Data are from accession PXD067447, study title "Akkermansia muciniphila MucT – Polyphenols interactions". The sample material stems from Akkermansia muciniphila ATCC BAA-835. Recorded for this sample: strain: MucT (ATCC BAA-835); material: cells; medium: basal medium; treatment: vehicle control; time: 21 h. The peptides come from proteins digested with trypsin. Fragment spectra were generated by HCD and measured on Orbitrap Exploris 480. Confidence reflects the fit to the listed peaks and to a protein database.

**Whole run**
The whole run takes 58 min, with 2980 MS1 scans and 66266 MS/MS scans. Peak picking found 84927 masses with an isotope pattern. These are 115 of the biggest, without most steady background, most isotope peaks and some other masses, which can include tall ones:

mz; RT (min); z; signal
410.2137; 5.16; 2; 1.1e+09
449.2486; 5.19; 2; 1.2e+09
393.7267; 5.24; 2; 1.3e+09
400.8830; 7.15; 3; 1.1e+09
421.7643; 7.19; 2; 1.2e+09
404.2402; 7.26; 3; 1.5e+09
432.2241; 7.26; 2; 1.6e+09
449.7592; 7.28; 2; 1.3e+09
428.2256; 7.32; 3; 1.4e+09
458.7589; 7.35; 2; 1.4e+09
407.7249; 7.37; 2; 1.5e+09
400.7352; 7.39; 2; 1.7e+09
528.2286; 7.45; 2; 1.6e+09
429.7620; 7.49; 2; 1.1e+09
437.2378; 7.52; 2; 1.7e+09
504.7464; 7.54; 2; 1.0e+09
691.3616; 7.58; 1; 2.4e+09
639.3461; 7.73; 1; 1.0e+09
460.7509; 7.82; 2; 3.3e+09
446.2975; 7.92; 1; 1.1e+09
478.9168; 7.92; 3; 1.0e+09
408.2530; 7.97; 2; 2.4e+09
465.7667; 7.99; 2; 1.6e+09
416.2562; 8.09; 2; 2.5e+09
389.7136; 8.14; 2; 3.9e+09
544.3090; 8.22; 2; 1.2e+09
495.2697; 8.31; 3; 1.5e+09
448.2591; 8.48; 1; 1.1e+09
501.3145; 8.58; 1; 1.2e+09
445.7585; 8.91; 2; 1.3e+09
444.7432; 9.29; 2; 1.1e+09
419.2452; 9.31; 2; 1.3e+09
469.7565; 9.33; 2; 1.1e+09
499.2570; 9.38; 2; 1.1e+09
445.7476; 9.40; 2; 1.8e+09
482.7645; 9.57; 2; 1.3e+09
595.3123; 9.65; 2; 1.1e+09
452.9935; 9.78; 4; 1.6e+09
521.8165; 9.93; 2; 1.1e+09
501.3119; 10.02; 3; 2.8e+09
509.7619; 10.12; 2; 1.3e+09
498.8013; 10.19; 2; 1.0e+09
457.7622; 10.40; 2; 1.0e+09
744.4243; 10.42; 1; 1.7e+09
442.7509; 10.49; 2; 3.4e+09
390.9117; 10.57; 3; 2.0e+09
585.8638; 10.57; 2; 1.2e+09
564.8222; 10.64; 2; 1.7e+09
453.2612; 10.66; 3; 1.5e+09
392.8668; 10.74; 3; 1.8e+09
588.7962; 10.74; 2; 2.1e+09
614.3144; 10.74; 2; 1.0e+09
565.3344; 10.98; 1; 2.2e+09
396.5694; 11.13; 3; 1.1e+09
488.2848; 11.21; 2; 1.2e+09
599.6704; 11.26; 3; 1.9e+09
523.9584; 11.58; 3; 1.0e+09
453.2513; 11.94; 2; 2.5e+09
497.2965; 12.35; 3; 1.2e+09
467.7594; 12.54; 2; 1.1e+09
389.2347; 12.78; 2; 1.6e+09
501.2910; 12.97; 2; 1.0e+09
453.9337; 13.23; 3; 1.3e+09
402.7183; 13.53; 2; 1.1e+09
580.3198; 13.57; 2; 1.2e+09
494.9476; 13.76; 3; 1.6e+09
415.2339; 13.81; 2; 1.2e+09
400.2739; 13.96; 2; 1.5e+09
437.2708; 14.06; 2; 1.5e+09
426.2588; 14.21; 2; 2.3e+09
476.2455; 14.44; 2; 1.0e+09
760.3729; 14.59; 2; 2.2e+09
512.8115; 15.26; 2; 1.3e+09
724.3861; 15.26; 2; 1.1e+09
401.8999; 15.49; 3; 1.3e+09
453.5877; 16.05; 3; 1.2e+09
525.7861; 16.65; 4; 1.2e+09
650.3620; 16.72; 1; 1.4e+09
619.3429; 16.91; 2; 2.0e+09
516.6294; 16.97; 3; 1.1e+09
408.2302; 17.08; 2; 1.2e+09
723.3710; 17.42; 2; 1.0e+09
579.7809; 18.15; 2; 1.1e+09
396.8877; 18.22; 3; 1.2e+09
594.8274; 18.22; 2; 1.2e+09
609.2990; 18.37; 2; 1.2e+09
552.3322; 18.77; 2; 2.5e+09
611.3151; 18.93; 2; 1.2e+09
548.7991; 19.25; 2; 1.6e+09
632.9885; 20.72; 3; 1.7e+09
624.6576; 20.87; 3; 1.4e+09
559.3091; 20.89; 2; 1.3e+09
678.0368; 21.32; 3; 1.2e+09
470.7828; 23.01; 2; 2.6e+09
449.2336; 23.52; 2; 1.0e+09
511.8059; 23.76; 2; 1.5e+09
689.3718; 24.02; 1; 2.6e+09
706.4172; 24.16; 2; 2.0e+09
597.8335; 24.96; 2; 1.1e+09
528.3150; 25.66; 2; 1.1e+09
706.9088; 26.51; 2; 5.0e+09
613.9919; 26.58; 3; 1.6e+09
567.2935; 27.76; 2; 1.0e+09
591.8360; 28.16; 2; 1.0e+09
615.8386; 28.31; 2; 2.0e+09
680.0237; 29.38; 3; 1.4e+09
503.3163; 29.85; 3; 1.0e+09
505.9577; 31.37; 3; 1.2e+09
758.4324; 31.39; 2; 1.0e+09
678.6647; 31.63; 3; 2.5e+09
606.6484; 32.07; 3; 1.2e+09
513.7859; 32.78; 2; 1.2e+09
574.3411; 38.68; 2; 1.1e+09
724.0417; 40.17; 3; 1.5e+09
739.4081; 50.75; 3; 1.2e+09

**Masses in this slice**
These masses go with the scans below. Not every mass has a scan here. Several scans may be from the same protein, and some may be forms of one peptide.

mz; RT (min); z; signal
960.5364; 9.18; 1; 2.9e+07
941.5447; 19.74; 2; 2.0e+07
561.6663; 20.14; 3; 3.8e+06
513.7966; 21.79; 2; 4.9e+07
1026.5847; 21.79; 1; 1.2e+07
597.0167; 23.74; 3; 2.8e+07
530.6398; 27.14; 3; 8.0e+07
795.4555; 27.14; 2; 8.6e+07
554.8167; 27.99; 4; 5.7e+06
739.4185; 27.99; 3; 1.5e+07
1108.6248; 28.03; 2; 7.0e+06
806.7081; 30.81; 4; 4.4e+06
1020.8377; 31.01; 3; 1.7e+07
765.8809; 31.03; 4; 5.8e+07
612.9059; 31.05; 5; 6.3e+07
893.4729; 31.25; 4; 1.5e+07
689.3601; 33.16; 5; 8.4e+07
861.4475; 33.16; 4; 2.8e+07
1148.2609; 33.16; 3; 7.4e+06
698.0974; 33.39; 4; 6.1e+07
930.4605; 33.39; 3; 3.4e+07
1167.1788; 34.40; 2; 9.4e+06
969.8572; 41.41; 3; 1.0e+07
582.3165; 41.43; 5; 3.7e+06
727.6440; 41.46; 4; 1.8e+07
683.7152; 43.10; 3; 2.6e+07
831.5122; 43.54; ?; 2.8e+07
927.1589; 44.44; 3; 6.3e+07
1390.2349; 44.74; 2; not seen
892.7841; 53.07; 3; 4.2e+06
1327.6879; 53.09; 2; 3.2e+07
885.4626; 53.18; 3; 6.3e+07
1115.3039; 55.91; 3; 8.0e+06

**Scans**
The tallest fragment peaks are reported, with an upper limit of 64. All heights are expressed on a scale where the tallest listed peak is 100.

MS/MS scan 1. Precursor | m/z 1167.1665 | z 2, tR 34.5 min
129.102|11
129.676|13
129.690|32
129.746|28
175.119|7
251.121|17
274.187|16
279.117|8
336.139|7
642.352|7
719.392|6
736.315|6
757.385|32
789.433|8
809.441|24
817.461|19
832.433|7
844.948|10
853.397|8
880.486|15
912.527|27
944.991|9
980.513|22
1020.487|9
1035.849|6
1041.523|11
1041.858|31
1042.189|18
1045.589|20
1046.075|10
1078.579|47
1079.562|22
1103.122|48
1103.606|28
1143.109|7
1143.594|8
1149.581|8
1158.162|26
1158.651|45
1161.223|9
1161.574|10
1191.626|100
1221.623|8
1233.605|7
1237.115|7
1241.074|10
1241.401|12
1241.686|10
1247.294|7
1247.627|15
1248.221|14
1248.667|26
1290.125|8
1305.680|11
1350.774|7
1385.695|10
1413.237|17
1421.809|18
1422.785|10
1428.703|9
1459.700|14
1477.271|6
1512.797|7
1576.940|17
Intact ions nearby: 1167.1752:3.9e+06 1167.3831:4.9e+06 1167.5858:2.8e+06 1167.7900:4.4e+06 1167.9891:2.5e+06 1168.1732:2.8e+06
Fragment matches:
912.53	y9
1350.77	y13
1576.94	y15
1103.12	y20²⁺
642.35	b5
757.39	b6
1421.81	b12
1045.59	b19²⁺
129.10	y1-H2O
1158.16	prec-H2O²⁺
1158.65	prec-NH3²⁺
Interpretation: KREVEDLLPLLDAEAVAARPK
Estimated confidence: highly likely, 90%

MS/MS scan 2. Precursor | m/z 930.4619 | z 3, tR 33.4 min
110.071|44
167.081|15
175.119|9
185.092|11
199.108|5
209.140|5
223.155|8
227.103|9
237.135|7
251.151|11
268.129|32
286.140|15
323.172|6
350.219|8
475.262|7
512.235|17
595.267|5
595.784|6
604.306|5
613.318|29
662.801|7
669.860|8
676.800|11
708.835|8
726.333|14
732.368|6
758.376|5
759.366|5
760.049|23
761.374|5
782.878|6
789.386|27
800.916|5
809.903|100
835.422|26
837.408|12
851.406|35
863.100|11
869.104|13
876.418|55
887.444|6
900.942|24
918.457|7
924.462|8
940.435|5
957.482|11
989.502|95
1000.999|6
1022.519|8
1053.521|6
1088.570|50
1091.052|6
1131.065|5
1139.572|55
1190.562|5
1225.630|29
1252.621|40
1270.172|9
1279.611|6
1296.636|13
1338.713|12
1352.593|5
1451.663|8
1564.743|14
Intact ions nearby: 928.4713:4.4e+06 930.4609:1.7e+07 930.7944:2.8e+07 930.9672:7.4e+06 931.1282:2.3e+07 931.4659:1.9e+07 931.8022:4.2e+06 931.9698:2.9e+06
Fragment matches:
175.12	y1
475.26	y4
604.31	y5
732.37	y6
789.39	y7
876.42	y8
989.50	y9
1088.57	y10
1225.63	y11
613.32	y11²⁺
1338.71	y12
669.86	y12²⁺
1022.52	y17²⁺
1091.05	y18²⁺
1139.57	y19²⁺
1252.62	y21²⁺
835.42	y21³⁺
869.10	y22³⁺
185.09	b2
286.14	b3
512.24	b5
595.27	b10²⁺
1352.59	b11
676.80	b11²⁺
1451.66	b12
726.33	b12²⁺
1564.74	b13
782.88	b13²⁺
851.41	b14²⁺
900.94	b15²⁺
957.48	b16²⁺
1001.00	b17²⁺
1131.07	y19-NH3²⁺
167.08	b2-H2O
268.13	b3-H2O
924.46	prec-H2O³⁺
199.11	int(TP)
209.14	int(HV-CO)
223.16	int(LH-CO)
227.10	int(PE)
237.14	int(HV)
251.15	int(LH)
350.22	int(VLH)
110.07	imm H
Interpretation: PSTPEPHEQWYVLHVLSGQENSVR
Estimated confidence: almost certain, 99%

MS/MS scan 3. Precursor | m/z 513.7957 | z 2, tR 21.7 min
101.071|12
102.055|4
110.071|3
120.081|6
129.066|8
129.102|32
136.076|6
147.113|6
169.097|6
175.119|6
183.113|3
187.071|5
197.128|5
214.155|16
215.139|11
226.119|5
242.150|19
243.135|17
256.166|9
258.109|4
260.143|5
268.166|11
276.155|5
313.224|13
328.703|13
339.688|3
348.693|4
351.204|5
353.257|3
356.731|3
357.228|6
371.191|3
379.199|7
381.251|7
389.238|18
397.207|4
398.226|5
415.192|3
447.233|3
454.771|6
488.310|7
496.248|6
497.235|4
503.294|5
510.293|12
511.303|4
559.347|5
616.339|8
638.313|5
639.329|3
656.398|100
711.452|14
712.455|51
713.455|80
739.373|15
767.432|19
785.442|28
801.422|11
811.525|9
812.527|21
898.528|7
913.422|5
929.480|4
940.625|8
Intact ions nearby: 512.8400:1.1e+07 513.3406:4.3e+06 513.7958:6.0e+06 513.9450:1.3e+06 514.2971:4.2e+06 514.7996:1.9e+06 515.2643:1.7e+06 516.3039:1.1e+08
Fragment matches:
147.11	y1
276.16	y2
389.24	y3
488.31	y4
559.35	y5
656.40	y6
328.70	y6²⁺
785.44	y7
898.53	y8
129.07	b2
242.15	b3
371.19	b4
129.10	y1-H2O
767.43	y7-H2O
101.07	a2
214.16	a3
268.17	int(PAV)
381.25	int(PAVL)
397.21	int(EPAV)
510.29	int(PAVLE)
102.06	imm E
Interpretation: GAIEPAVLEK
Estimated confidence: almost certain, 99%

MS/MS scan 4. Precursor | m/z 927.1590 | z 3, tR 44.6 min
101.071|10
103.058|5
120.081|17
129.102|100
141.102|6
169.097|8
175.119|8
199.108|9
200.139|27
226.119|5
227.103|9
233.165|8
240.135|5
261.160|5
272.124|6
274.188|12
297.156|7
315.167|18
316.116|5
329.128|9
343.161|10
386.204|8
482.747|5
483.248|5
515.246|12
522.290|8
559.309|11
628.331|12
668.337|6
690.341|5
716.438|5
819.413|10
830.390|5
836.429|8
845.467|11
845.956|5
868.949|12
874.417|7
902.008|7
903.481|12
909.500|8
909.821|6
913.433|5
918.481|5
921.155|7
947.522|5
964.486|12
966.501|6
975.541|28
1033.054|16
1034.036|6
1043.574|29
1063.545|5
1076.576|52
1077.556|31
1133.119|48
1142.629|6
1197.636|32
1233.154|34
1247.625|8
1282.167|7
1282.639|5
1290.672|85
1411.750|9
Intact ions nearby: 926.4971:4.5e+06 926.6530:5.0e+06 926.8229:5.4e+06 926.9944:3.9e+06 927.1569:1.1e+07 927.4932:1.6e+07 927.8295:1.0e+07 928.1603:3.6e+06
Fragment matches:
175.12	y1
274.19	y2
716.44	y6
845.47	y7
1043.57	y9
522.29	y9²⁺
902.01	y15²⁺
975.54	y16²⁺
1033.05	y17²⁺
1076.58	y18²⁺
1133.12	y19²⁺
1197.64	y20²⁺
1233.15	y21²⁺
1290.67	y22²⁺
903.48	y23³⁺
200.14	b2
315.17	b3
386.20	b4
515.25	b5
628.33	b6
830.39	b8
819.41	b14²⁺
868.95	b15²⁺
297.16	b3-H2O
921.16	prec-H2O³⁺
199.11	int(PT)
233.17	int(FI-CO)
261.16	int(FI)
316.12	int(DAE)
120.08	imm F
Interpretation: AKDAELSDFIYRVEVPTELISEVR
Estimated confidence: almost certain, 99%

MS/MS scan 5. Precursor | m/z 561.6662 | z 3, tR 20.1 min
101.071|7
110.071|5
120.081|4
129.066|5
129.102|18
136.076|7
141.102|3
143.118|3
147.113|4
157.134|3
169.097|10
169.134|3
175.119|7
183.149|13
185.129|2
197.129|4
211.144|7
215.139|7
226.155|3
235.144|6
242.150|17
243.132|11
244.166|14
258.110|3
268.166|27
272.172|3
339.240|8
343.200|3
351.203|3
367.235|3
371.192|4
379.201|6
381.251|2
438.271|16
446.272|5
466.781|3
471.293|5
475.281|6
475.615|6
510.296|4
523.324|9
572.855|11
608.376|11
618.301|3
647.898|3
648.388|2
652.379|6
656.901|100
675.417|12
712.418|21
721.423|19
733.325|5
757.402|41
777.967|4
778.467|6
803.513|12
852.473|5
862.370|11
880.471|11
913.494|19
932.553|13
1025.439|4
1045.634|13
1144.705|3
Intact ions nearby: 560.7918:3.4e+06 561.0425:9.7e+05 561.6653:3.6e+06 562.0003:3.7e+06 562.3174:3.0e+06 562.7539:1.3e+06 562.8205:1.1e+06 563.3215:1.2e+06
Relative to scan 3, this peptide measures about 656.40 Da heavier. Recurring here: that scan's b2, b3 and b4. Moved by the same mass, divided by the ion's charge: scan 3's y1 to 803.51 (y7 here), y2 to 932.55 (y8 here), y3 to 1045.63 (y9 here), y4 to 1144.71 (y10 here), y6²⁺ to 656.90 (y12²⁺ here).
Fragment matches:
175.12	y1
446.27	y4
675.42	y6
803.51	y7
932.55	y8
466.78	y8²⁺
1045.63	y9
523.32	y9²⁺
1144.71	y10
572.86	y10²⁺
608.38	y11²⁺
656.90	y12²⁺
721.42	y13²⁺
777.97	y14²⁺
129.07	b2
242.15	b3
371.19	b4
880.47	b9
647.90	y12-H2O²⁺
648.39	y12-NH3²⁺
712.42	y13-H2O²⁺
101.07	a2
343.20	a4
141.10	int(PA-CO)
157.13	int(AI-CO)
169.10	int(PA)
185.13	int(AI)
215.14	int(IE-CO)
243.13	int(IE)
268.17	int(PAV)
381.25	int(PAVL)
510.30	int(PAVLE)
778.47	y14²⁺ 13C
Interpretation: GAIEPAVLEKTKATVR
Estimated confidence: almost certain, 99%

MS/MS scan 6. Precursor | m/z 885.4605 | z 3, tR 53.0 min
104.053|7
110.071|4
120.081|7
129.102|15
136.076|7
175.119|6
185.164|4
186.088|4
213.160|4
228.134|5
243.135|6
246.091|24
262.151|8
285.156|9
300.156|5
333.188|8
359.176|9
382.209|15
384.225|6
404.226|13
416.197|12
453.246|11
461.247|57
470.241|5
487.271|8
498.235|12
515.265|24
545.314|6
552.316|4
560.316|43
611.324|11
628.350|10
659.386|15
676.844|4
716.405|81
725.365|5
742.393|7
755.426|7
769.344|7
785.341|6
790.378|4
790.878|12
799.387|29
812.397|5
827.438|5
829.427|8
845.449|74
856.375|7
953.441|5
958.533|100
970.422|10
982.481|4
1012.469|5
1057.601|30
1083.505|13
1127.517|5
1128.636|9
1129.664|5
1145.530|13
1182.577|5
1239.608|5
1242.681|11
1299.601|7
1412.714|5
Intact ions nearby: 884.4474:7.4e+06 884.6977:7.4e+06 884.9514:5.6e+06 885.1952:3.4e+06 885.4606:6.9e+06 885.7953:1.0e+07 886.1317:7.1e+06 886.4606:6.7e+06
Fragment matches:
175.12	y1
262.15	y2
333.19	y3
404.23	y4
461.25	y5
560.32	y6
659.39	y7
716.41	y8
845.45	y9
958.53	y10
1057.60	y11
1128.64	y12
1242.68	y13
755.43	y16²⁺
246.09	b2
359.18	b3
416.20	b4
515.27	b5
628.35	b6
742.39	b7
829.43	b8
1145.53	b12
1299.60	b14
827.44	y9-H2O
498.24	b5-NH3
611.32	b6-NH3
725.37	b7-NH3
812.40	b8-NH3
1127.52	b12-H2O
487.27	a5
185.16	int(VL-CO)
186.09	int(NA)
213.16	int(VL)
228.13	int(NI)
243.14	int(IE)
285.16	int(NIG)
300.16	int(IEG)
382.21	int(PGLN)
384.23	int(NIGV)
453.25	int(PGLNA)
552.32	int(PGLNAV)
104.05	imm M
Interpretation: MNIGVLNSGGDSPGLNAVIEGVVGAASR
Estimated confidence: almost certain, 99%

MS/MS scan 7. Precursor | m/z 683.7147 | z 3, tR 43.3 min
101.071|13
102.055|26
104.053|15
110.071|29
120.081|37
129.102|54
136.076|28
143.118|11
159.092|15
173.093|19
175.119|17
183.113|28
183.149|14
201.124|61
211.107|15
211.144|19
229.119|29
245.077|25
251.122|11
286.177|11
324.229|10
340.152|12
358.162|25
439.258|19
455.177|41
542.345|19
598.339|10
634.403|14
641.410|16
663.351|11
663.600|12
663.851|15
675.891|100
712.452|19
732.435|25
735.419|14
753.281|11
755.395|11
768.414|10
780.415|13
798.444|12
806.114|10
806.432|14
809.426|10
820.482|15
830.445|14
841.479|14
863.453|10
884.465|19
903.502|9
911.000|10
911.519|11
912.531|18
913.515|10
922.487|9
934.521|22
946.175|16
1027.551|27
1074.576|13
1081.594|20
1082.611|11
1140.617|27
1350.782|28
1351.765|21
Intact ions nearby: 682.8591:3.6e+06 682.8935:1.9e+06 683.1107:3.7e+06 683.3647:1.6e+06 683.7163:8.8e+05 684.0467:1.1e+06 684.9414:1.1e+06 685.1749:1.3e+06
Compared with scan 1, this peptide measures about 284.20 Da lighter. Shared peaks include scan 1's y9 and y13. Moved by the same mass, divided by the ion's charge: that scan's b5 to 358.16 (b3 here), b19²⁺ to 903.50 (b17²⁺ here).
Fragment matches:
542.35	y5
641.41	y6
712.45	y7
841.48	y8
912.53	y9
1027.55	y10
1140.62	y11
1350.78	y13
675.89	y13²⁺
732.44	y14²⁺
911.00	y17²⁺
229.12	b2
358.16	b3
903.50	b17²⁺
129.10	y1-H2O
211.11	b2-H2O
340.15	b3-H2O
455.18	b4-H2O
102.06	a1
201.12	a2
183.15	int(LP-CO)
211.14	int(LP)
245.08	int(ED)
324.23	int(LLP)
439.26	int(DLLP)
Interpretation: EVEDLLPLLDAEAVAARPK
Estimated confidence: almost certain, 99%

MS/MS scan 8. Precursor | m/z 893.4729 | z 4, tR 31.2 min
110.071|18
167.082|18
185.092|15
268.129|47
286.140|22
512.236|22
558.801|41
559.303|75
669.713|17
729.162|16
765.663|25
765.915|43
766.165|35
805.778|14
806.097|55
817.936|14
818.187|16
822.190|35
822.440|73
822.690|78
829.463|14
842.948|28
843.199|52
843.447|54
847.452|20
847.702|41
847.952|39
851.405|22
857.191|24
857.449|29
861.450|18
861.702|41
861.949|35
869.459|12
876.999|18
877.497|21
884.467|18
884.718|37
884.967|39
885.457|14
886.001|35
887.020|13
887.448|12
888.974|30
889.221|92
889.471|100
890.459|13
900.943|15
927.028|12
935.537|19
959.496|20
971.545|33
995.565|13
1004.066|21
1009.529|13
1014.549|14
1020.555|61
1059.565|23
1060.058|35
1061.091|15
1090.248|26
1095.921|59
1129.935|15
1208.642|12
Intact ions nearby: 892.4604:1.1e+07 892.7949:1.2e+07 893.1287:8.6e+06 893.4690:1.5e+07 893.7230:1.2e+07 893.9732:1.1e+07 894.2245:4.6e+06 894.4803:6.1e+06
Relative to scan 2, this peptide measures about 781.50 Da heavier. Recurring here: that scan's b2, b3, b5, b14²⁺ and b15²⁺. Shifted by that mass, divided by the ion's charge: scan 2's y11²⁺ to 1004.07 (y17²⁺ here), y21³⁺ to 1095.92 (y27³⁺ here).
Fragment matches:
829.46	y14²⁺
886.00	y15²⁺
935.54	y16²⁺
1004.07	y17²⁺
669.71	y17³⁺
1020.56	y25³⁺
1095.92	y27³⁺
822.19	y27⁴⁺
847.45	y28⁴⁺
185.09	b2
286.14	b3
512.24	b5
851.41	b14²⁺
900.94	b15²⁺
877.00	y15-H2O²⁺
877.50	y15-NH3²⁺
927.03	y16-NH3²⁺
167.08	b2-H2O
268.13	b3-H2O
888.97	prec-H2O⁴⁺
889.22	prec-NH3⁴⁺
110.07	imm H
822.44	y27⁴⁺ 13C
822.69	y27⁴⁺ 13C2
847.70	y28⁴⁺ 13C
847.95	y28⁴⁺ 13C2
889.47	prec-NH3⁴⁺ 13C
Interpretation: PSTPEPHEQWYVLHVLSGQENSVRDRIIRK
Estimated confidence: about even, 60%

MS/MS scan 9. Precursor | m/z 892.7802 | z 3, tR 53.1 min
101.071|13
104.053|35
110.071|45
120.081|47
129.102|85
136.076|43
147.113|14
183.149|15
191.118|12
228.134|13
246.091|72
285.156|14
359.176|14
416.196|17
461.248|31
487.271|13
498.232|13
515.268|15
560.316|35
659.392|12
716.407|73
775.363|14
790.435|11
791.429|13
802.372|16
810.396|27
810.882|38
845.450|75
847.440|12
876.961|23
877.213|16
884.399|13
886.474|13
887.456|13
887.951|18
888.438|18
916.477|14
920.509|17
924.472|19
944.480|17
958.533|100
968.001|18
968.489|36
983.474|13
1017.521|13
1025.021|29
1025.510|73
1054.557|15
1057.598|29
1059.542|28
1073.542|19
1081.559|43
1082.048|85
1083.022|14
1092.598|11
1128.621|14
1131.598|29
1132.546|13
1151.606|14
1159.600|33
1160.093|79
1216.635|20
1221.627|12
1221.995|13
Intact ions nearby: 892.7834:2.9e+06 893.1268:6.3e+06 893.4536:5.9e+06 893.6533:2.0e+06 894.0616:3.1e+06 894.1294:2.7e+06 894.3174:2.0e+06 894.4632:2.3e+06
Compared with scan 6, the neutral mass is about 21.96 Da heavier. Shared peaks include scan 6's y5, y6, y7, y8, y9, y10, y11 and y12.
Fragment matches:
461.25	y5
560.32	y6
659.39	y7
716.41	y8
845.45	y9
958.53	y10
1057.60	y11
1128.62	y12
924.47	y20²⁺
1025.02	y22²⁺
1081.56	y23²⁺
1159.60	y25²⁺
246.09	b2
359.18	b3
416.20	b4
515.27	b5
790.44	y17-NH3²⁺
887.46	y19-NH3²⁺
498.23	b5-NH3
487.27	a5
228.13	int(VGA)
285.16	int(NIG)
104.05	imm M
887.95	y19-NH3²⁺ 13C
1160.09	y25²⁺ 13C
Interpretation: MNIGVLNSGGDSPGLNAVIEGVVGAASR, carrying a sodium ion in place of a proton (+21.982 Da) at an undetermined site
Estimated confidence: highly likely, 90%

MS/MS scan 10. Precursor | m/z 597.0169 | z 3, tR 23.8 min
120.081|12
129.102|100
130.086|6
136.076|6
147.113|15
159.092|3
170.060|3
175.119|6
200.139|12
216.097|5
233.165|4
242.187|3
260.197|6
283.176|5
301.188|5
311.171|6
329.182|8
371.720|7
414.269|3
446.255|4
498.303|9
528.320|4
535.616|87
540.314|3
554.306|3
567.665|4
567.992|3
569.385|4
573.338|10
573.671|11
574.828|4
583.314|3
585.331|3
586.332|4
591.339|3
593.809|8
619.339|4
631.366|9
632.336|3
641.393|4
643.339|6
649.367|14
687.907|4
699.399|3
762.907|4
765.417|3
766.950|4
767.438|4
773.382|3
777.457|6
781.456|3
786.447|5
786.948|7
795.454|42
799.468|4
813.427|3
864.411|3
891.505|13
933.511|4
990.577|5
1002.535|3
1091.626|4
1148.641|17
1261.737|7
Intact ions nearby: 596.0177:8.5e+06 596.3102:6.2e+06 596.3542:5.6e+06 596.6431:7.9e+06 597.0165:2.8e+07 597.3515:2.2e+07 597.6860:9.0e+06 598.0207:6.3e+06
Fragment matches:
147.11	y1
260.20	y2
649.37	y6
777.46	y7
891.51	y8
446.26	y8²⁺
990.58	y9
1091.63	y10
1148.64	y11
574.83	y11²⁺
1261.74	y12
631.37	y12²⁺
687.91	y13²⁺
766.95	y15²⁺
795.45	y16²⁺
573.34	y17³⁺
200.14	b2
528.32	b6
641.39	b7
799.47	b9
765.42	b16²⁺
129.10	y1-H2O
130.09	y1-NH3
242.19	y2-H2O
632.34	y6-NH3
786.45	y16-H2O²⁺
786.95	y16-NH3²⁺
120.08	b3-H2O²⁺
781.46	b9-H2O
591.34	prec-NH3³⁺
216.10	int(GGT)
329.18	int(GGTI)
573.67	y17³⁺ 13C
Interpretation: AKGGTILGTVNKGNFAIK
Estimated confidence: almost certain, 99%

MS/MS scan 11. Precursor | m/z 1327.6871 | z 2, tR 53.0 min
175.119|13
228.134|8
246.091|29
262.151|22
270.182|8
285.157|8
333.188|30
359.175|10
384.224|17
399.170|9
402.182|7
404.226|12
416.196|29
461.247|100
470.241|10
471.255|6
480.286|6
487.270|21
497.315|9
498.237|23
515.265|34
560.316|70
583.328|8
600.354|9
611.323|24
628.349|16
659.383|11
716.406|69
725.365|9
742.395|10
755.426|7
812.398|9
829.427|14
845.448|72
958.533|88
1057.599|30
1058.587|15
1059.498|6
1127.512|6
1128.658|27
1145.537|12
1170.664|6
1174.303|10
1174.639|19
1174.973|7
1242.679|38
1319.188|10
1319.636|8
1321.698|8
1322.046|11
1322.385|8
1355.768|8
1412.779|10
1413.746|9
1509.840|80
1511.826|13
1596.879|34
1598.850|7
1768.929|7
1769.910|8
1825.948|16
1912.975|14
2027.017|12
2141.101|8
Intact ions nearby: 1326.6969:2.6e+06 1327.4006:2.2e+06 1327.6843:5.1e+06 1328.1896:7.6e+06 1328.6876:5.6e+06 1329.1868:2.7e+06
Same neutral mass as scan 6, in a different charge state and at about the same time. The peaks in common include scan 6's y6, y7, y8, y9, y10, y11, y13 and y16²⁺.
Fragment matches:
175.12	y1
262.15	y2
333.19	y3
404.23	y4
461.25	y5
560.32	y6
659.38	y7
716.41	y8
845.45	y9
958.53	y10
1057.60	y11
1242.68	y13
1355.77	y14
1412.78	y15
1509.84	y16
755.43	y16²⁺
1596.88	y17
1768.93	y19
1825.95	y20
1912.98	y21
2027.02	y22
246.09	b2
359.18	b3
416.20	b4
515.27	b5
628.35	b6
742.40	b7
829.43	b8
1145.54	b12
399.17	b4-NH3
498.24	b5-NH3
611.32	b6-NH3
725.37	b7-NH3
812.40	b8-NH3
1127.51	b12-H2O
487.27	a5
600.35	a6
228.13	int(NI)
270.18	int(IGV)
285.16	int(NIG)
384.22	int(NIGV)
Interpretation: MNIGVLNSGGDSPGLNAVIEGVVGAASR
Estimated confidence: almost certain, 98%

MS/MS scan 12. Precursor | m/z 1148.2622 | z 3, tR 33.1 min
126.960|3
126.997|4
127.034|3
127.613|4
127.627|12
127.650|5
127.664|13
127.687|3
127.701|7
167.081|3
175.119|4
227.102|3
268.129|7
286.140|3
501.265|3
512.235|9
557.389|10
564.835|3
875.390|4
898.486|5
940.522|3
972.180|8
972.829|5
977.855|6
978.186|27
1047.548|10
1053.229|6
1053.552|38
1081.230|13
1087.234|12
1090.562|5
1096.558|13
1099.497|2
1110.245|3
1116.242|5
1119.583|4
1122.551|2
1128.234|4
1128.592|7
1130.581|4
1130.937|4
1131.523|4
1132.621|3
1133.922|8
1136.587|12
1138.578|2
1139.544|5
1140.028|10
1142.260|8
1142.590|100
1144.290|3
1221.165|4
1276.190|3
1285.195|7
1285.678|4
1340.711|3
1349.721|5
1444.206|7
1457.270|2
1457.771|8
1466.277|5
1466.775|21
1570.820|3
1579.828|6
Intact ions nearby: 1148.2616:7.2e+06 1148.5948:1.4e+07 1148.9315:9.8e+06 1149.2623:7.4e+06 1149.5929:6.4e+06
Compared with scan 2, the neutral mass is about 653.40 Da heavier. Shared peaks include scan 2's b3, b5 and y1. Shifted by that mass, divided by the ion's charge: scan 2's y19²⁺ to 1466.28 (y24²⁺ here).
Fragment matches:
175.12	y1
557.39	y4
564.84	y9²⁺
1466.28	y24²⁺
286.14	b3
512.24	b5
875.39	b8
1276.19	y21-NH3²⁺
1340.71	y22-NH3²⁺
1457.27	y24-H2O²⁺
1457.77	y24-NH3²⁺
1570.82	y26-NH3²⁺
167.08	b2-H2O
268.13	b3-H2O
1142.26	prec-H2O³⁺
1142.59	prec-NH3³⁺
Interpretation: PSTPEPHEQWYVLHVLSGQENSVRDRIIR
Estimated confidence: about even, 60%

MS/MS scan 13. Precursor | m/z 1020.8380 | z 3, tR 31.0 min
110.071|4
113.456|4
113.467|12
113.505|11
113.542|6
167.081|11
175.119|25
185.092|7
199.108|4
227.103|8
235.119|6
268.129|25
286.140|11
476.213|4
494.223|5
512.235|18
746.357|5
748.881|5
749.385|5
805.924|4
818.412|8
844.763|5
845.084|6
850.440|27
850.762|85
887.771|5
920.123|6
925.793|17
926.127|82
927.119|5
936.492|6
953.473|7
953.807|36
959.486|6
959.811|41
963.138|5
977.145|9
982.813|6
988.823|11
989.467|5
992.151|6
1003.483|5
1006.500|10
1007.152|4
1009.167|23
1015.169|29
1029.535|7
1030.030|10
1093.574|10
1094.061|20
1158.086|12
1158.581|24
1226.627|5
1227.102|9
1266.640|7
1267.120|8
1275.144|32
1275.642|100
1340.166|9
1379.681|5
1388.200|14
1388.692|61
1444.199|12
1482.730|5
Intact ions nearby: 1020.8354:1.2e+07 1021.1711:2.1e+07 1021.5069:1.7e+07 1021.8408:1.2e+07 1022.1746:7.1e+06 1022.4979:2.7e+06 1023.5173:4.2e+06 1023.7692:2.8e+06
Compared with scan 2, this peptide measures about 271.13 Da heavier. The peaks in common include scan 2's b2, b3, b5 and y1. Shifted by that mass, divided by the ion's charge: that scan's y6 to 1003.48 (y8 here), y11²⁺ to 748.88 (y13²⁺ here), y17²⁺ to 1158.09 (y19²⁺ here), y18²⁺ to 1226.63 (y20²⁺ here), y19²⁺ to 1275.14 (y21²⁺ here).
Fragment matches:
175.12	y1
1003.48	y8
748.88	y13²⁺
936.49	y16²⁺
1029.54	y17²⁺
1093.57	y18²⁺
1158.09	y19²⁺
1226.63	y20²⁺
1275.14	y21²⁺
1388.20	y23²⁺
925.79	y23³⁺
185.09	b2
286.14	b3
512.24	b5
746.36	b7
1266.64	y21-NH3²⁺
1379.68	y23-NH3²⁺
167.08	b2-H2O
268.13	b3-H2O
494.22	b5-H2O
1015.17	prec-NH3³⁺
110.07	imm H
749.39	y13²⁺ 13C
1030.03	y17²⁺ 13C
1158.58	y19²⁺ 13C
Interpretation: PSTPEPHEQWYVLHVLSGQENSVRDR
Estimated confidence: highly likely, 90%

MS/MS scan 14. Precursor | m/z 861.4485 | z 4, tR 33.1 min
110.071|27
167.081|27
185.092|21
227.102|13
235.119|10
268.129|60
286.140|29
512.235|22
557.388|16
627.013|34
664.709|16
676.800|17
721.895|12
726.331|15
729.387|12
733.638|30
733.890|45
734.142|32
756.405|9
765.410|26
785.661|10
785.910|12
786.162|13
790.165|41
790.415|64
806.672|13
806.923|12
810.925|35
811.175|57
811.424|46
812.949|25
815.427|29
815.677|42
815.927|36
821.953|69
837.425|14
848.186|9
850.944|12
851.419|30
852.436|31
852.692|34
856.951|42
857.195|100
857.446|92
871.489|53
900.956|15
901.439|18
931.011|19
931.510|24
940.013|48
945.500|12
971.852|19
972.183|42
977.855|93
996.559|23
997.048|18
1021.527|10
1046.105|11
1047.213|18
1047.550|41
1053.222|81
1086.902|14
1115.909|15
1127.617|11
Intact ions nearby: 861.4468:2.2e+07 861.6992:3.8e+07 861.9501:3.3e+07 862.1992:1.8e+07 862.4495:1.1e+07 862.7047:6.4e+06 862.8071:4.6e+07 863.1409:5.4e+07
Relative to scan 13, the neutral mass is about 382.27 Da heavier. Recurring here: scan 13's b2, b3 and b5. Shifted by that mass, divided by the ion's charge: that scan's y1 to 557.39 (y4 here), y13²⁺ to 940.01 (y16²⁺ here), y16²⁺ to 1127.62 (y19²⁺ here), y23³⁺ to 1053.22 (y26³⁺ here).
Fragment matches:
557.39	y4
721.90	y12²⁺
765.41	y13²⁺
821.95	y14²⁺
871.49	y15²⁺
940.01	y16²⁺
627.01	y16³⁺
996.56	y17²⁺
664.71	y17³⁺
1127.62	y19²⁺
945.50	y23³⁺
977.86	y24³⁺
1053.22	y26³⁺
790.17	y26⁴⁺
1086.90	y27³⁺
815.43	y27⁴⁺
1115.91	y28³⁺
185.09	b2
286.14	b3
512.24	b5
676.80	b11²⁺
726.33	b12²⁺
756.41	y13-H2O²⁺
812.95	y14-H2O²⁺
931.01	y16-H2O²⁺
931.51	y16-NH3²⁺
167.08	b2-H2O
268.13	b3-H2O
856.95	prec-H2O⁴⁺
857.20	prec-NH3⁴⁺
227.10	int(PE)
235.12	int(PH)
110.07	imm H
790.42	y26⁴⁺ 13C
815.68	y27⁴⁺ 13C
815.93	y27⁴⁺ 13C2
857.45	prec-NH3⁴⁺ 13C
Interpretation: PSTPEPHEQWYVLHVLSGQENSVRDRIIR
Estimated confidence: almost certain, 99%

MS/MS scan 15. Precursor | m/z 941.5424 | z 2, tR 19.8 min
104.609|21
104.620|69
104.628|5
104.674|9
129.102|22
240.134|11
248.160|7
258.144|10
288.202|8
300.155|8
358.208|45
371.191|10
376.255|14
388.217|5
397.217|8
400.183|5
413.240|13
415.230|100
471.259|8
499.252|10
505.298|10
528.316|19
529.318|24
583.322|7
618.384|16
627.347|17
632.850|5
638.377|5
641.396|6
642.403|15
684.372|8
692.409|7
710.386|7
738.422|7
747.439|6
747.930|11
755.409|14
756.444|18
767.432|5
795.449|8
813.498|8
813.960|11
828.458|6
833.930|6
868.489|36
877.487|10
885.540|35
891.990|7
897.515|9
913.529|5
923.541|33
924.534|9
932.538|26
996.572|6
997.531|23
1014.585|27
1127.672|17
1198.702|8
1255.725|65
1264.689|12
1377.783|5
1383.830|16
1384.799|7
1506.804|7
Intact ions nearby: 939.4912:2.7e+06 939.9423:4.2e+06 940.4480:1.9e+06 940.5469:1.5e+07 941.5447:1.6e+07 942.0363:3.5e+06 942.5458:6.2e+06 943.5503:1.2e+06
Fragment matches:
248.16	y2
376.26	y3
505.30	y4
618.38	y5
885.54	y8
1014.59	y9
1127.67	y10
1198.70	y11
1255.73	y12
1383.83	y13
692.41	y13²⁺
756.44	y14²⁺
813.96	y15²⁺
371.19	b4
499.25	b5
627.35	b6
684.37	b7
755.41	b8
868.49	b9
997.53	b10
583.32	b12²⁺
1264.69	b13
632.85	b13²⁺
1377.78	b14
1506.80	b15
996.57	y9-H2O
747.44	y14-H2O²⁺
747.93	y14-NH3²⁺
129.10	a2
471.26	a5
932.54	prec-H2O²⁺
240.13	int(EK-H2O)
258.14	int(EK)
400.18	int(GVDQ)
413.24	int(AVLE)
Interpretation: VGVDQKGAIEPAVLEKTK
Estimated confidence: almost certain, 99%

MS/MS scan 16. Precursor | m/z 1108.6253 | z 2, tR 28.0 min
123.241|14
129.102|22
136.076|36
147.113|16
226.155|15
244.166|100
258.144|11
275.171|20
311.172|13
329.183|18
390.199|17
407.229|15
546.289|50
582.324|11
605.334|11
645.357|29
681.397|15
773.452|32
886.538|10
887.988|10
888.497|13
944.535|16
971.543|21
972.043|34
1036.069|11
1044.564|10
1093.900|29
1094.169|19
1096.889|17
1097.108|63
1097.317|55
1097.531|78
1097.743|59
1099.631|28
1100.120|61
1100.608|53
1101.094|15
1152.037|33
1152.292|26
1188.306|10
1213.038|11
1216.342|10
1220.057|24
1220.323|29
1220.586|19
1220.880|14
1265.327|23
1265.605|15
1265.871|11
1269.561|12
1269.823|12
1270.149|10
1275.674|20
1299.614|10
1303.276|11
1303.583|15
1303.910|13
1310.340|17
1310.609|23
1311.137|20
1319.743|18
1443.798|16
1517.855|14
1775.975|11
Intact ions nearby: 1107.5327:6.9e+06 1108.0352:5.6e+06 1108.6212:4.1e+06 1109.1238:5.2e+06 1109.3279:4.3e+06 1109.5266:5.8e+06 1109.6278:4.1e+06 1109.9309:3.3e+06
Fragment matches:
147.11	y1
275.17	y2
390.20	y3
546.29	y5
645.36	y6
773.45	y7
886.54	y8
1517.86	y14
887.99	y17²⁺
944.54	y18²⁺
329.18	b4
1443.80	b15
971.54	b20²⁺
129.10	y1-H2O
258.14	y2-NH3
311.17	b4-H2O
582.32	b7-H2O
681.40	b8-H2O
1100.12	prec-NH3²⁺
888.50	y17²⁺ 13C
972.04	b20²⁺ 13C
Interpretation: GGTILGTVNKGNFAIKVGVDQK
Estimated confidence: highly likely, 90%

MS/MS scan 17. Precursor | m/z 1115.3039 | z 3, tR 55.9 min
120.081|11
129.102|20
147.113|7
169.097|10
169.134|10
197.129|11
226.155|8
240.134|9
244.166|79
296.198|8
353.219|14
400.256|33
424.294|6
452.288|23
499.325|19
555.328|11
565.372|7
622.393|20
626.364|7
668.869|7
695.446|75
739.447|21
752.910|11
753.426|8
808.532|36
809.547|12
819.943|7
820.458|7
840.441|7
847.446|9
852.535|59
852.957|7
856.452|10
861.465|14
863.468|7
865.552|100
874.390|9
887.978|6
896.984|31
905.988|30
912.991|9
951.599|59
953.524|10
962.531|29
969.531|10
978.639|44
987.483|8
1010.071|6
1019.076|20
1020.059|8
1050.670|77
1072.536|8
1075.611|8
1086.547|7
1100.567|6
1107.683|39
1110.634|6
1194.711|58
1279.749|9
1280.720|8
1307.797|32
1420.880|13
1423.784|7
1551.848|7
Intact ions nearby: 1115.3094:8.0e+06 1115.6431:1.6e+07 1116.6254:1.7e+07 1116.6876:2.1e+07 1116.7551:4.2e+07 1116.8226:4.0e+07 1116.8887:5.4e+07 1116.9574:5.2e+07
Fragment matches:
147.11	y1
244.17	y2
400.26	y4
499.33	y5
695.45	y7
808.53	y8
865.55	y9
978.64	y10
1194.71	y12
1307.80	y13
1420.88	y14
555.33	b5
626.36	b6
739.45	b7
852.54	b8
951.60	b9
1050.67	b10
1107.68	b11
1279.75	b13
1423.78	b15
1551.85	b16
819.94	b17²⁺
905.99	b19²⁺
962.53	b20²⁺
1019.08	b21²⁺
1075.61	b22²⁺
129.10	y1-H2O
226.16	y2-H2O
861.47	b18-H2O²⁺
896.98	b19-H2O²⁺
953.52	b20-H2O²⁺
1010.07	b21-H2O²⁺
169.13	int(PV-CO)
197.13	int(PV)
296.20	int(PVV)
353.22	int(PVVG)
452.29	int(PVVGV)
Interpretation: RLGLDALIVVGGDGSQSTALLLSEIGLPVVGVPK
Estimated confidence: highly likely, 90%

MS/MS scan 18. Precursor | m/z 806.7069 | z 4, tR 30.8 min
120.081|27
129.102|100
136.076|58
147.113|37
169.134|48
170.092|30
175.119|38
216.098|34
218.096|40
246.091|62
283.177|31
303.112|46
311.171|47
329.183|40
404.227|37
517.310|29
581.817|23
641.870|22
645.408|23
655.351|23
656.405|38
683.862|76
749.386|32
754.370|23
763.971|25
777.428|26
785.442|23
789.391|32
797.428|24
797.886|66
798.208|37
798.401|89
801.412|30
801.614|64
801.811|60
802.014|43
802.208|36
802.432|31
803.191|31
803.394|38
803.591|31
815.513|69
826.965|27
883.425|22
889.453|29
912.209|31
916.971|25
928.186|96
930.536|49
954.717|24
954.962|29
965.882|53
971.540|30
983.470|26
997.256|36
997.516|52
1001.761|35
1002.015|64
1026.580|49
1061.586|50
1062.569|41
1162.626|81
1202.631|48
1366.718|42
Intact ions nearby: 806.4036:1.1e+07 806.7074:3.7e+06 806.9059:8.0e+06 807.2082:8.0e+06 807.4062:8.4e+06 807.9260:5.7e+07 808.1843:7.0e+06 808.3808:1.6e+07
Compared with scan 16, this peptide measures about 1007.56 Da heavier. The peaks in common include that scan's b4, b20²⁺ and y1.
Fragment matches:
147.11	y1
656.41	y6
785.44	y7
1026.58	y10
641.87	y12²⁺
777.43	y15²⁺
826.97	y16²⁺
928.19	y27³⁺
965.88	y28³⁺
216.10	b3
329.18	b4
971.54	b20²⁺
129.10	y1-H2O
311.17	b4-H2O
802.21	prec-H2O⁴⁺
120.08	imm F
Interpretation: GGTILGTVNKGNFAIKVGVDQKGAIEPAVLEK
Estimated confidence: highly likely, 90%
Further peaks fit a co-eluting peptide: NMGFTMDGLKITQR [z=2] - y1 175.12, b2 246.09, b3 303.11, y3 404.23, y4 517.31, y5 645.41, y7 815.51, y8 930.54, y10 1162.63, y12 1366.72

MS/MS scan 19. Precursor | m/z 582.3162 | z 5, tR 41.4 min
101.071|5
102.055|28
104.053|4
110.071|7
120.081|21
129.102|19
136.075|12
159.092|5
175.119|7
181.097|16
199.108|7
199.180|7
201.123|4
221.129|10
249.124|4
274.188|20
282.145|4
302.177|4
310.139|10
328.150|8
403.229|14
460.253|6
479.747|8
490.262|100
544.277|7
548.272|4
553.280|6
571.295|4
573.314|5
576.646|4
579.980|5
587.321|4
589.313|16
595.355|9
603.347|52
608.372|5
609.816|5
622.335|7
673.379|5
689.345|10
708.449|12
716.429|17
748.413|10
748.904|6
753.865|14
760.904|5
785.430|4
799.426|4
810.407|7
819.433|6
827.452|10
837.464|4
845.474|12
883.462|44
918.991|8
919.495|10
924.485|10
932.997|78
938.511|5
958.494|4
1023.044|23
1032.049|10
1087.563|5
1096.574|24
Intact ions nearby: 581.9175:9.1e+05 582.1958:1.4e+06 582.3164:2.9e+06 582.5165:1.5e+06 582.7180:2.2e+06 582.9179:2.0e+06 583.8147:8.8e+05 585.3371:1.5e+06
Against scan 4, this peptide measures about 128.09 Da heavier. Recurring here: that scan's y1, y2, y6 and y7. Moved by the same mass, divided by the ion's charge: scan 4's b8 to 958.49 (b9 here), b14²⁺ to 883.46 (b15²⁺ here), b15²⁺ to 933.00 (b16²⁺ here).
Fragment matches:
175.12	y1
274.19	y2
403.23	y3
490.26	y4
603.35	y5
302.18	y5²⁺
716.43	y6
845.47	y7
958.49	b9
479.75	b9²⁺
553.28	b10²⁺
609.82	b11²⁺
883.46	b15²⁺
589.31	b15³⁺
933.00	b16²⁺
622.34	b16³⁺
1032.05	b18²⁺
1096.57	b19²⁺
544.28	b10-H2O²⁺
924.49	b16-NH3²⁺
1023.04	b18-H2O²⁺
181.10	int(PT-H2O)
199.11	int(PT)
201.12	int(LS)
310.14	int(PTE-H2O)
328.15	int(PTE)
102.06	imm E
120.08	imm F
136.08	imm Y
Interpretation: KAKDAELSDFIYRVEVPTELISEVR
Estimated confidence: almost certain, 99%

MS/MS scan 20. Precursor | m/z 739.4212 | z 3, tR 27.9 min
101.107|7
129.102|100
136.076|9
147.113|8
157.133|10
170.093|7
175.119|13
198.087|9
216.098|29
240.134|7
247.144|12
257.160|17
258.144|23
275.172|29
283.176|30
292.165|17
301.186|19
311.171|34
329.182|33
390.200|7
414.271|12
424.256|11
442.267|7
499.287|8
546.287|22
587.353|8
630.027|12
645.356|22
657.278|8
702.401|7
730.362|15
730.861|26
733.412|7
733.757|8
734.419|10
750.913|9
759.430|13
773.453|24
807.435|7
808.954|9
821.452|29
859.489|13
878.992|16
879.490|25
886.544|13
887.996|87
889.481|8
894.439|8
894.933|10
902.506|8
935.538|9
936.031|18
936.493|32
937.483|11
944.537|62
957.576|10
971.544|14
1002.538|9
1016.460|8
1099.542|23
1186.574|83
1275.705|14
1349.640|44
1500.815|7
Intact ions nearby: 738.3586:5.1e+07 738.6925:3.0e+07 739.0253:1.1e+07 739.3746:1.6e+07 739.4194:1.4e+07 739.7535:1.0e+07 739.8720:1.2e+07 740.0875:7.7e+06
Same neutral mass as scan 16, at another charge and at about the same time. Recurring here: scan 16's y2, y3, y5, y6, y7, y8, y17²⁺ and y18²⁺.
Fragment matches:
147.11	y1
275.17	y2
390.20	y3
546.29	y5
645.36	y6
773.45	y7
886.54	y8
957.58	y9
1275.71	y12
702.40	y13²⁺
759.43	y14²⁺
808.95	y15²⁺
859.49	y16²⁺
888.00	y17²⁺
944.54	y18²⁺
216.10	b3
329.18	b4
442.27	b5
499.29	b6
971.54	b20²⁺
129.10	y1-H2O
257.16	y2-H2O
258.14	y2-NH3
1500.82	y14-NH3
750.91	y14-NH3²⁺
878.99	y17-H2O²⁺
879.49	y17-NH3²⁺
935.54	y18-H2O²⁺
936.03	y18-NH3²⁺
198.09	b3-H2O
311.17	b4-H2O
424.26	b5-H2O
301.19	a4
414.27	a5
733.41	prec-H2O³⁺
101.11	imm K
Interpretation: GGTILGTVNKGNFAIKVGVDQK
Estimated confidence: almost certain, 99%
Further peaks fit a co-eluting peptide: KYSYDSFALVER [z=2] - y1 175.12, b2 292.17, y5 587.35, y6 734.42, y7 821.45, y9 1099.54, y10 1186.57, y11 1349.64

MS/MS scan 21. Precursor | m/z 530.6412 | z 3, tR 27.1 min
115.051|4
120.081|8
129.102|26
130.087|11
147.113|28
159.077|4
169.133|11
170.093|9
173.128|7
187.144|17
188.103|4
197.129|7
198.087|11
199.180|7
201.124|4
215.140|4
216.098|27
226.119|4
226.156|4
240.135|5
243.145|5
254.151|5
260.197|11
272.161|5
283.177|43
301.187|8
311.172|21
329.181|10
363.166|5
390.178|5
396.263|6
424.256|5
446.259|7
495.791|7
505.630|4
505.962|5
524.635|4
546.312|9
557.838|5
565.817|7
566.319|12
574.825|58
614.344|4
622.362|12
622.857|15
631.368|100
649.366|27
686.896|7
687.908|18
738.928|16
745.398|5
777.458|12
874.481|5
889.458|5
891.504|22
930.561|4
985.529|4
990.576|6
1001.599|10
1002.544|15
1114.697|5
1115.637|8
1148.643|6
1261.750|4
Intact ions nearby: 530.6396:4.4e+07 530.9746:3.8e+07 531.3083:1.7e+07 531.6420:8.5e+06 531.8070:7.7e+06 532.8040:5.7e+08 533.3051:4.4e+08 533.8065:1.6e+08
Compared with scan 10, this peptide measures about 199.13 Da lighter. Recurring here: that scan's y7, y8, y8²⁺, y9, y11, y11²⁺, y12²⁺ and y13²⁺.
Fragment matches:
147.11	y1
260.20	y2
649.37	y6
777.46	y7
891.50	y8
446.26	y8²⁺
990.58	y9
495.79	y9²⁺
546.31	y10²⁺
1148.64	y11
574.83	y11²⁺
631.37	y12²⁺
687.91	y13²⁺
115.05	b2
216.10	b3
329.18	b4
129.10	y1-H2O
130.09	y1-NH3
874.48	y8-NH3
565.82	y11-H2O²⁺
622.36	y12-H2O²⁺
622.86	y12-NH3²⁺
198.09	b3-H2O
311.17	b4-H2O
424.26	b5-H2O
188.10	a3
301.19	a4
524.64	prec-H2O³⁺
159.08	int(GT)
173.13	int(TV-CO)
187.14	int(TI-CO)
197.13	int(TI-H2O)
201.12	int(TV)
215.14	int(TI)
243.15	int(NK)
254.15	int(GTI-H2O)
272.16	int(GTI)
390.18	int(GNFA)
120.08	imm F
Interpretation: GGTILGTVNKGNFAIK
Estimated confidence: almost certain, 99%

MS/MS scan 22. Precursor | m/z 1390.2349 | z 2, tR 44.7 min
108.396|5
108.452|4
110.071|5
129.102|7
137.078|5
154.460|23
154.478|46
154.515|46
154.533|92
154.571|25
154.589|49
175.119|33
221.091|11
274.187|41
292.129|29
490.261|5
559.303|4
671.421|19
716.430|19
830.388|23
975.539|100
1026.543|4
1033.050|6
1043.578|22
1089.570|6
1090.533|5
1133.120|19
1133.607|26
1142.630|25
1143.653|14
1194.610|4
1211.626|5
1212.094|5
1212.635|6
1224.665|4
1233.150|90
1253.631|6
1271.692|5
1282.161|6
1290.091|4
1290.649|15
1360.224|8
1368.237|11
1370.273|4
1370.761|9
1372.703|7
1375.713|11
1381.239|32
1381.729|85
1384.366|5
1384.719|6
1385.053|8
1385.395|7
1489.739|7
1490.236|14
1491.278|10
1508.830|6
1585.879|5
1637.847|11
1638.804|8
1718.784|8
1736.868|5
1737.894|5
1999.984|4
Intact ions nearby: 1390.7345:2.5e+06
Same neutral mass as scan 4, in a different charge state and at about the same time. The peaks in common include scan 4's y2, y6, y9, y16²⁺, y17²⁺, y19²⁺, y21²⁺ and y22²⁺.
Fragment matches:
175.12	y1
274.19	y2
490.26	y4
716.43	y6
1043.58	y9
1142.63	y10
1271.69	y11
1370.76	y12
975.54	y16²⁺
1033.05	y17²⁺
1133.12	y19²⁺
1233.15	y21²⁺
1290.65	y22²⁺
830.39	b8
1090.53	b10
1637.85	b14
1736.87	b15
1253.63	b22²⁺
1026.54	y9-NH3
1508.83	y13-H2O
1282.16	y22-NH3²⁺
1381.24	prec-H2O²⁺
1381.73	prec-NH3²⁺
Interpretation: AKDAELSDFIYRVEVPTELISEVR
Estimated confidence: almost certain, 99%

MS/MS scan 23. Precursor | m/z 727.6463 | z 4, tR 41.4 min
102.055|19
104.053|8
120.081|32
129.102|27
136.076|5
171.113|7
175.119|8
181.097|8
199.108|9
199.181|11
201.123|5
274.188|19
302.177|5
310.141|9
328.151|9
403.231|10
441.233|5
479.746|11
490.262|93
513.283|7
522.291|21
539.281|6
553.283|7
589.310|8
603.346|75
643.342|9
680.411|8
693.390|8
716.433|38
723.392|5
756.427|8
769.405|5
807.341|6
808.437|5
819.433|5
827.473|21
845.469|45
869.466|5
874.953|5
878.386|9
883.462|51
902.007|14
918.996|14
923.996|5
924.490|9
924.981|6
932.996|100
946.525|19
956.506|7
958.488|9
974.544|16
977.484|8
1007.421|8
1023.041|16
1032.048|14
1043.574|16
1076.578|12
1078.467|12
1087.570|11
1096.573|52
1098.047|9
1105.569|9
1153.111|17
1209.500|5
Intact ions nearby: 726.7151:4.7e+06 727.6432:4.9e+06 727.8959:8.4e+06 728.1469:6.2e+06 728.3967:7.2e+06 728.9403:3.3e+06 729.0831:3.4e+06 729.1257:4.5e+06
The same neutral mass as scan 19, in a different charge state and at about the same time. Shared peaks include that scan's y1, y2, y3, y4, y5, y5²⁺, y6 and y7.
Fragment matches:
175.12	y1
274.19	y2
403.23	y3
490.26	y4
603.35	y5
302.18	y5²⁺
716.43	y6
845.47	y7
946.53	y8
1043.57	y9
522.29	y9²⁺
902.01	y15²⁺
1076.58	y18²⁺
643.34	b6
756.43	b7
958.49	b9
479.75	b9²⁺
553.28	b10²⁺
769.41	b13²⁺
883.46	b15²⁺
589.31	b15³⁺
933.00	b16²⁺
1032.05	b18²⁺
1096.57	b19²⁺
1153.11	b20²⁺
827.47	y7-H2O
513.28	y9-H2O²⁺
874.95	b15-NH3²⁺
924.00	b16-H2O²⁺
924.49	b16-NH3²⁺
1023.04	b18-H2O²⁺
1087.57	b19-H2O²⁺
723.39	prec-NH3⁴⁺
171.11	int(PT-CO)
181.10	int(PT-H2O)
199.11	int(PT)
201.12	int(LS)
310.14	int(PTE-H2O)
328.15	int(PTE)
441.23	int(PTEL)
102.06	imm E
120.08	imm F
136.08	imm Y
Interpretation: KAKDAELSDFIYRVEVPTELISEVR
Estimated confidence: almost certain, 99%
Further peaks fit a co-eluting peptide: VRLPDVFFMAEAYNDHMK [z=3] - b6 680.41, y6 807.34, y7 878.39, b8 974.54, y8 1007.42, y9 1078.47, y10 1209.50

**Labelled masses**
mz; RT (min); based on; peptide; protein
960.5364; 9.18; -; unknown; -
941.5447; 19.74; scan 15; VGVDQKGAIEPAVLEKTK; pfkA
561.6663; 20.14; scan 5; GAIEPAVLEKTKATVR; pfkA
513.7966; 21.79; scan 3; GAIEPAVLEK; pfkA
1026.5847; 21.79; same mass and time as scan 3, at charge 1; GAIEPAVLEK; pfkA
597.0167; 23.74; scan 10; AKGGTILGTVNKGNFAIK; pfkA
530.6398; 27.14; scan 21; GGTILGTVNKGNFAIK; pfkA
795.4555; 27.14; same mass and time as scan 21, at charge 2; GGTILGTVNKGNFAIK; pfkA
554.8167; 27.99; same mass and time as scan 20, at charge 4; GGTILGTVNKGNFAIKVGVDQK; pfkA
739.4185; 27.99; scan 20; GGTILGTVNKGNFAIKVGVDQK; pfkA
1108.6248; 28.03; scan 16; GGTILGTVNKGNFAIKVGVDQK; pfkA
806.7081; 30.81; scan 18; GGTILGTVNKGNFAIKVGVDQKGAIEPAVLEK; pfkA
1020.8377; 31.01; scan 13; PSTPEPHEQWYVLHVLSGQENSVRDR; nusG
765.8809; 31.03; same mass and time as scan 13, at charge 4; PSTPEPHEQWYVLHVLSGQENSVRDR; nusG
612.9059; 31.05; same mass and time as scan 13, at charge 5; PSTPEPHEQWYVLHVLSGQENSVRDR; nusG
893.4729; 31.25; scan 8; PSTPEPHEQWYVLHVLSGQENSVRDRIIRK (uncertain); nusG, if the peptide is right
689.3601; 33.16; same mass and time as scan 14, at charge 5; PSTPEPHEQWYVLHVLSGQENSVRDRIIR; nusG
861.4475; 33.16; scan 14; PSTPEPHEQWYVLHVLSGQENSVRDRIIR; nusG
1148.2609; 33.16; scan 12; PSTPEPHEQWYVLHVLSGQENSVRDRIIR (uncertain); nusG, if the peptide is right
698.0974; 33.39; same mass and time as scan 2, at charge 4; PSTPEPHEQWYVLHVLSGQENSVR; nusG
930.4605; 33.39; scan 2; PSTPEPHEQWYVLHVLSGQENSVR; nusG
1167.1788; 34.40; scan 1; KREVEDLLPLLDAEAVAARPK; nusG
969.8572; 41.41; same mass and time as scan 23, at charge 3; KAKDAELSDFIYRVEVPTELISEVR; nusG
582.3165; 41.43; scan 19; KAKDAELSDFIYRVEVPTELISEVR; nusG
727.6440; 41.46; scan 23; KAKDAELSDFIYRVEVPTELISEVR; nusG
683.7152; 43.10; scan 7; EVEDLLPLLDAEAVAARPK; nusG
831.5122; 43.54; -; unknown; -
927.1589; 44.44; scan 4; AKDAELSDFIYRVEVPTELISEVR; nusG
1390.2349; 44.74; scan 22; AKDAELSDFIYRVEVPTELISEVR; nusG
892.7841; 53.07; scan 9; MNIGVLNSGGDSPGLNAVIEGVVGAASR plus a sodium ion in place of a proton (+21.982 Da), site not determined; pfkA
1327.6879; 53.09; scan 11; MNIGVLNSGGDSPGLNAVIEGVVGAASR; pfkA
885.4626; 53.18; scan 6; MNIGVLNSGGDSPGLNAVIEGVVGAASR; pfkA
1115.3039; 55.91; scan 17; RLGLDALIVVGGDGSQSTALLLSEIGLPVVGVPK; pfkA

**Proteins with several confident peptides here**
- Scans 1, 2, 4, 7, 13, 14, 19, 22 and 23: 7 peptides of Transcription termination/antitermination protein NusG (nusG, B2UQY7). These scans cover residues 2-55 and 113-133 of its 189 residues. Scans 8 and 12 may belong here too.
- Scans 3, 5, 6, 9, 10, 11, 15, 16, 17, 18, 20 and 21: 9 peptides of ATP-dependent 6-phosphofructokinase (pfkA, B2UL30). These scans cover residues 1-28 and 65-138 of its 359 residues.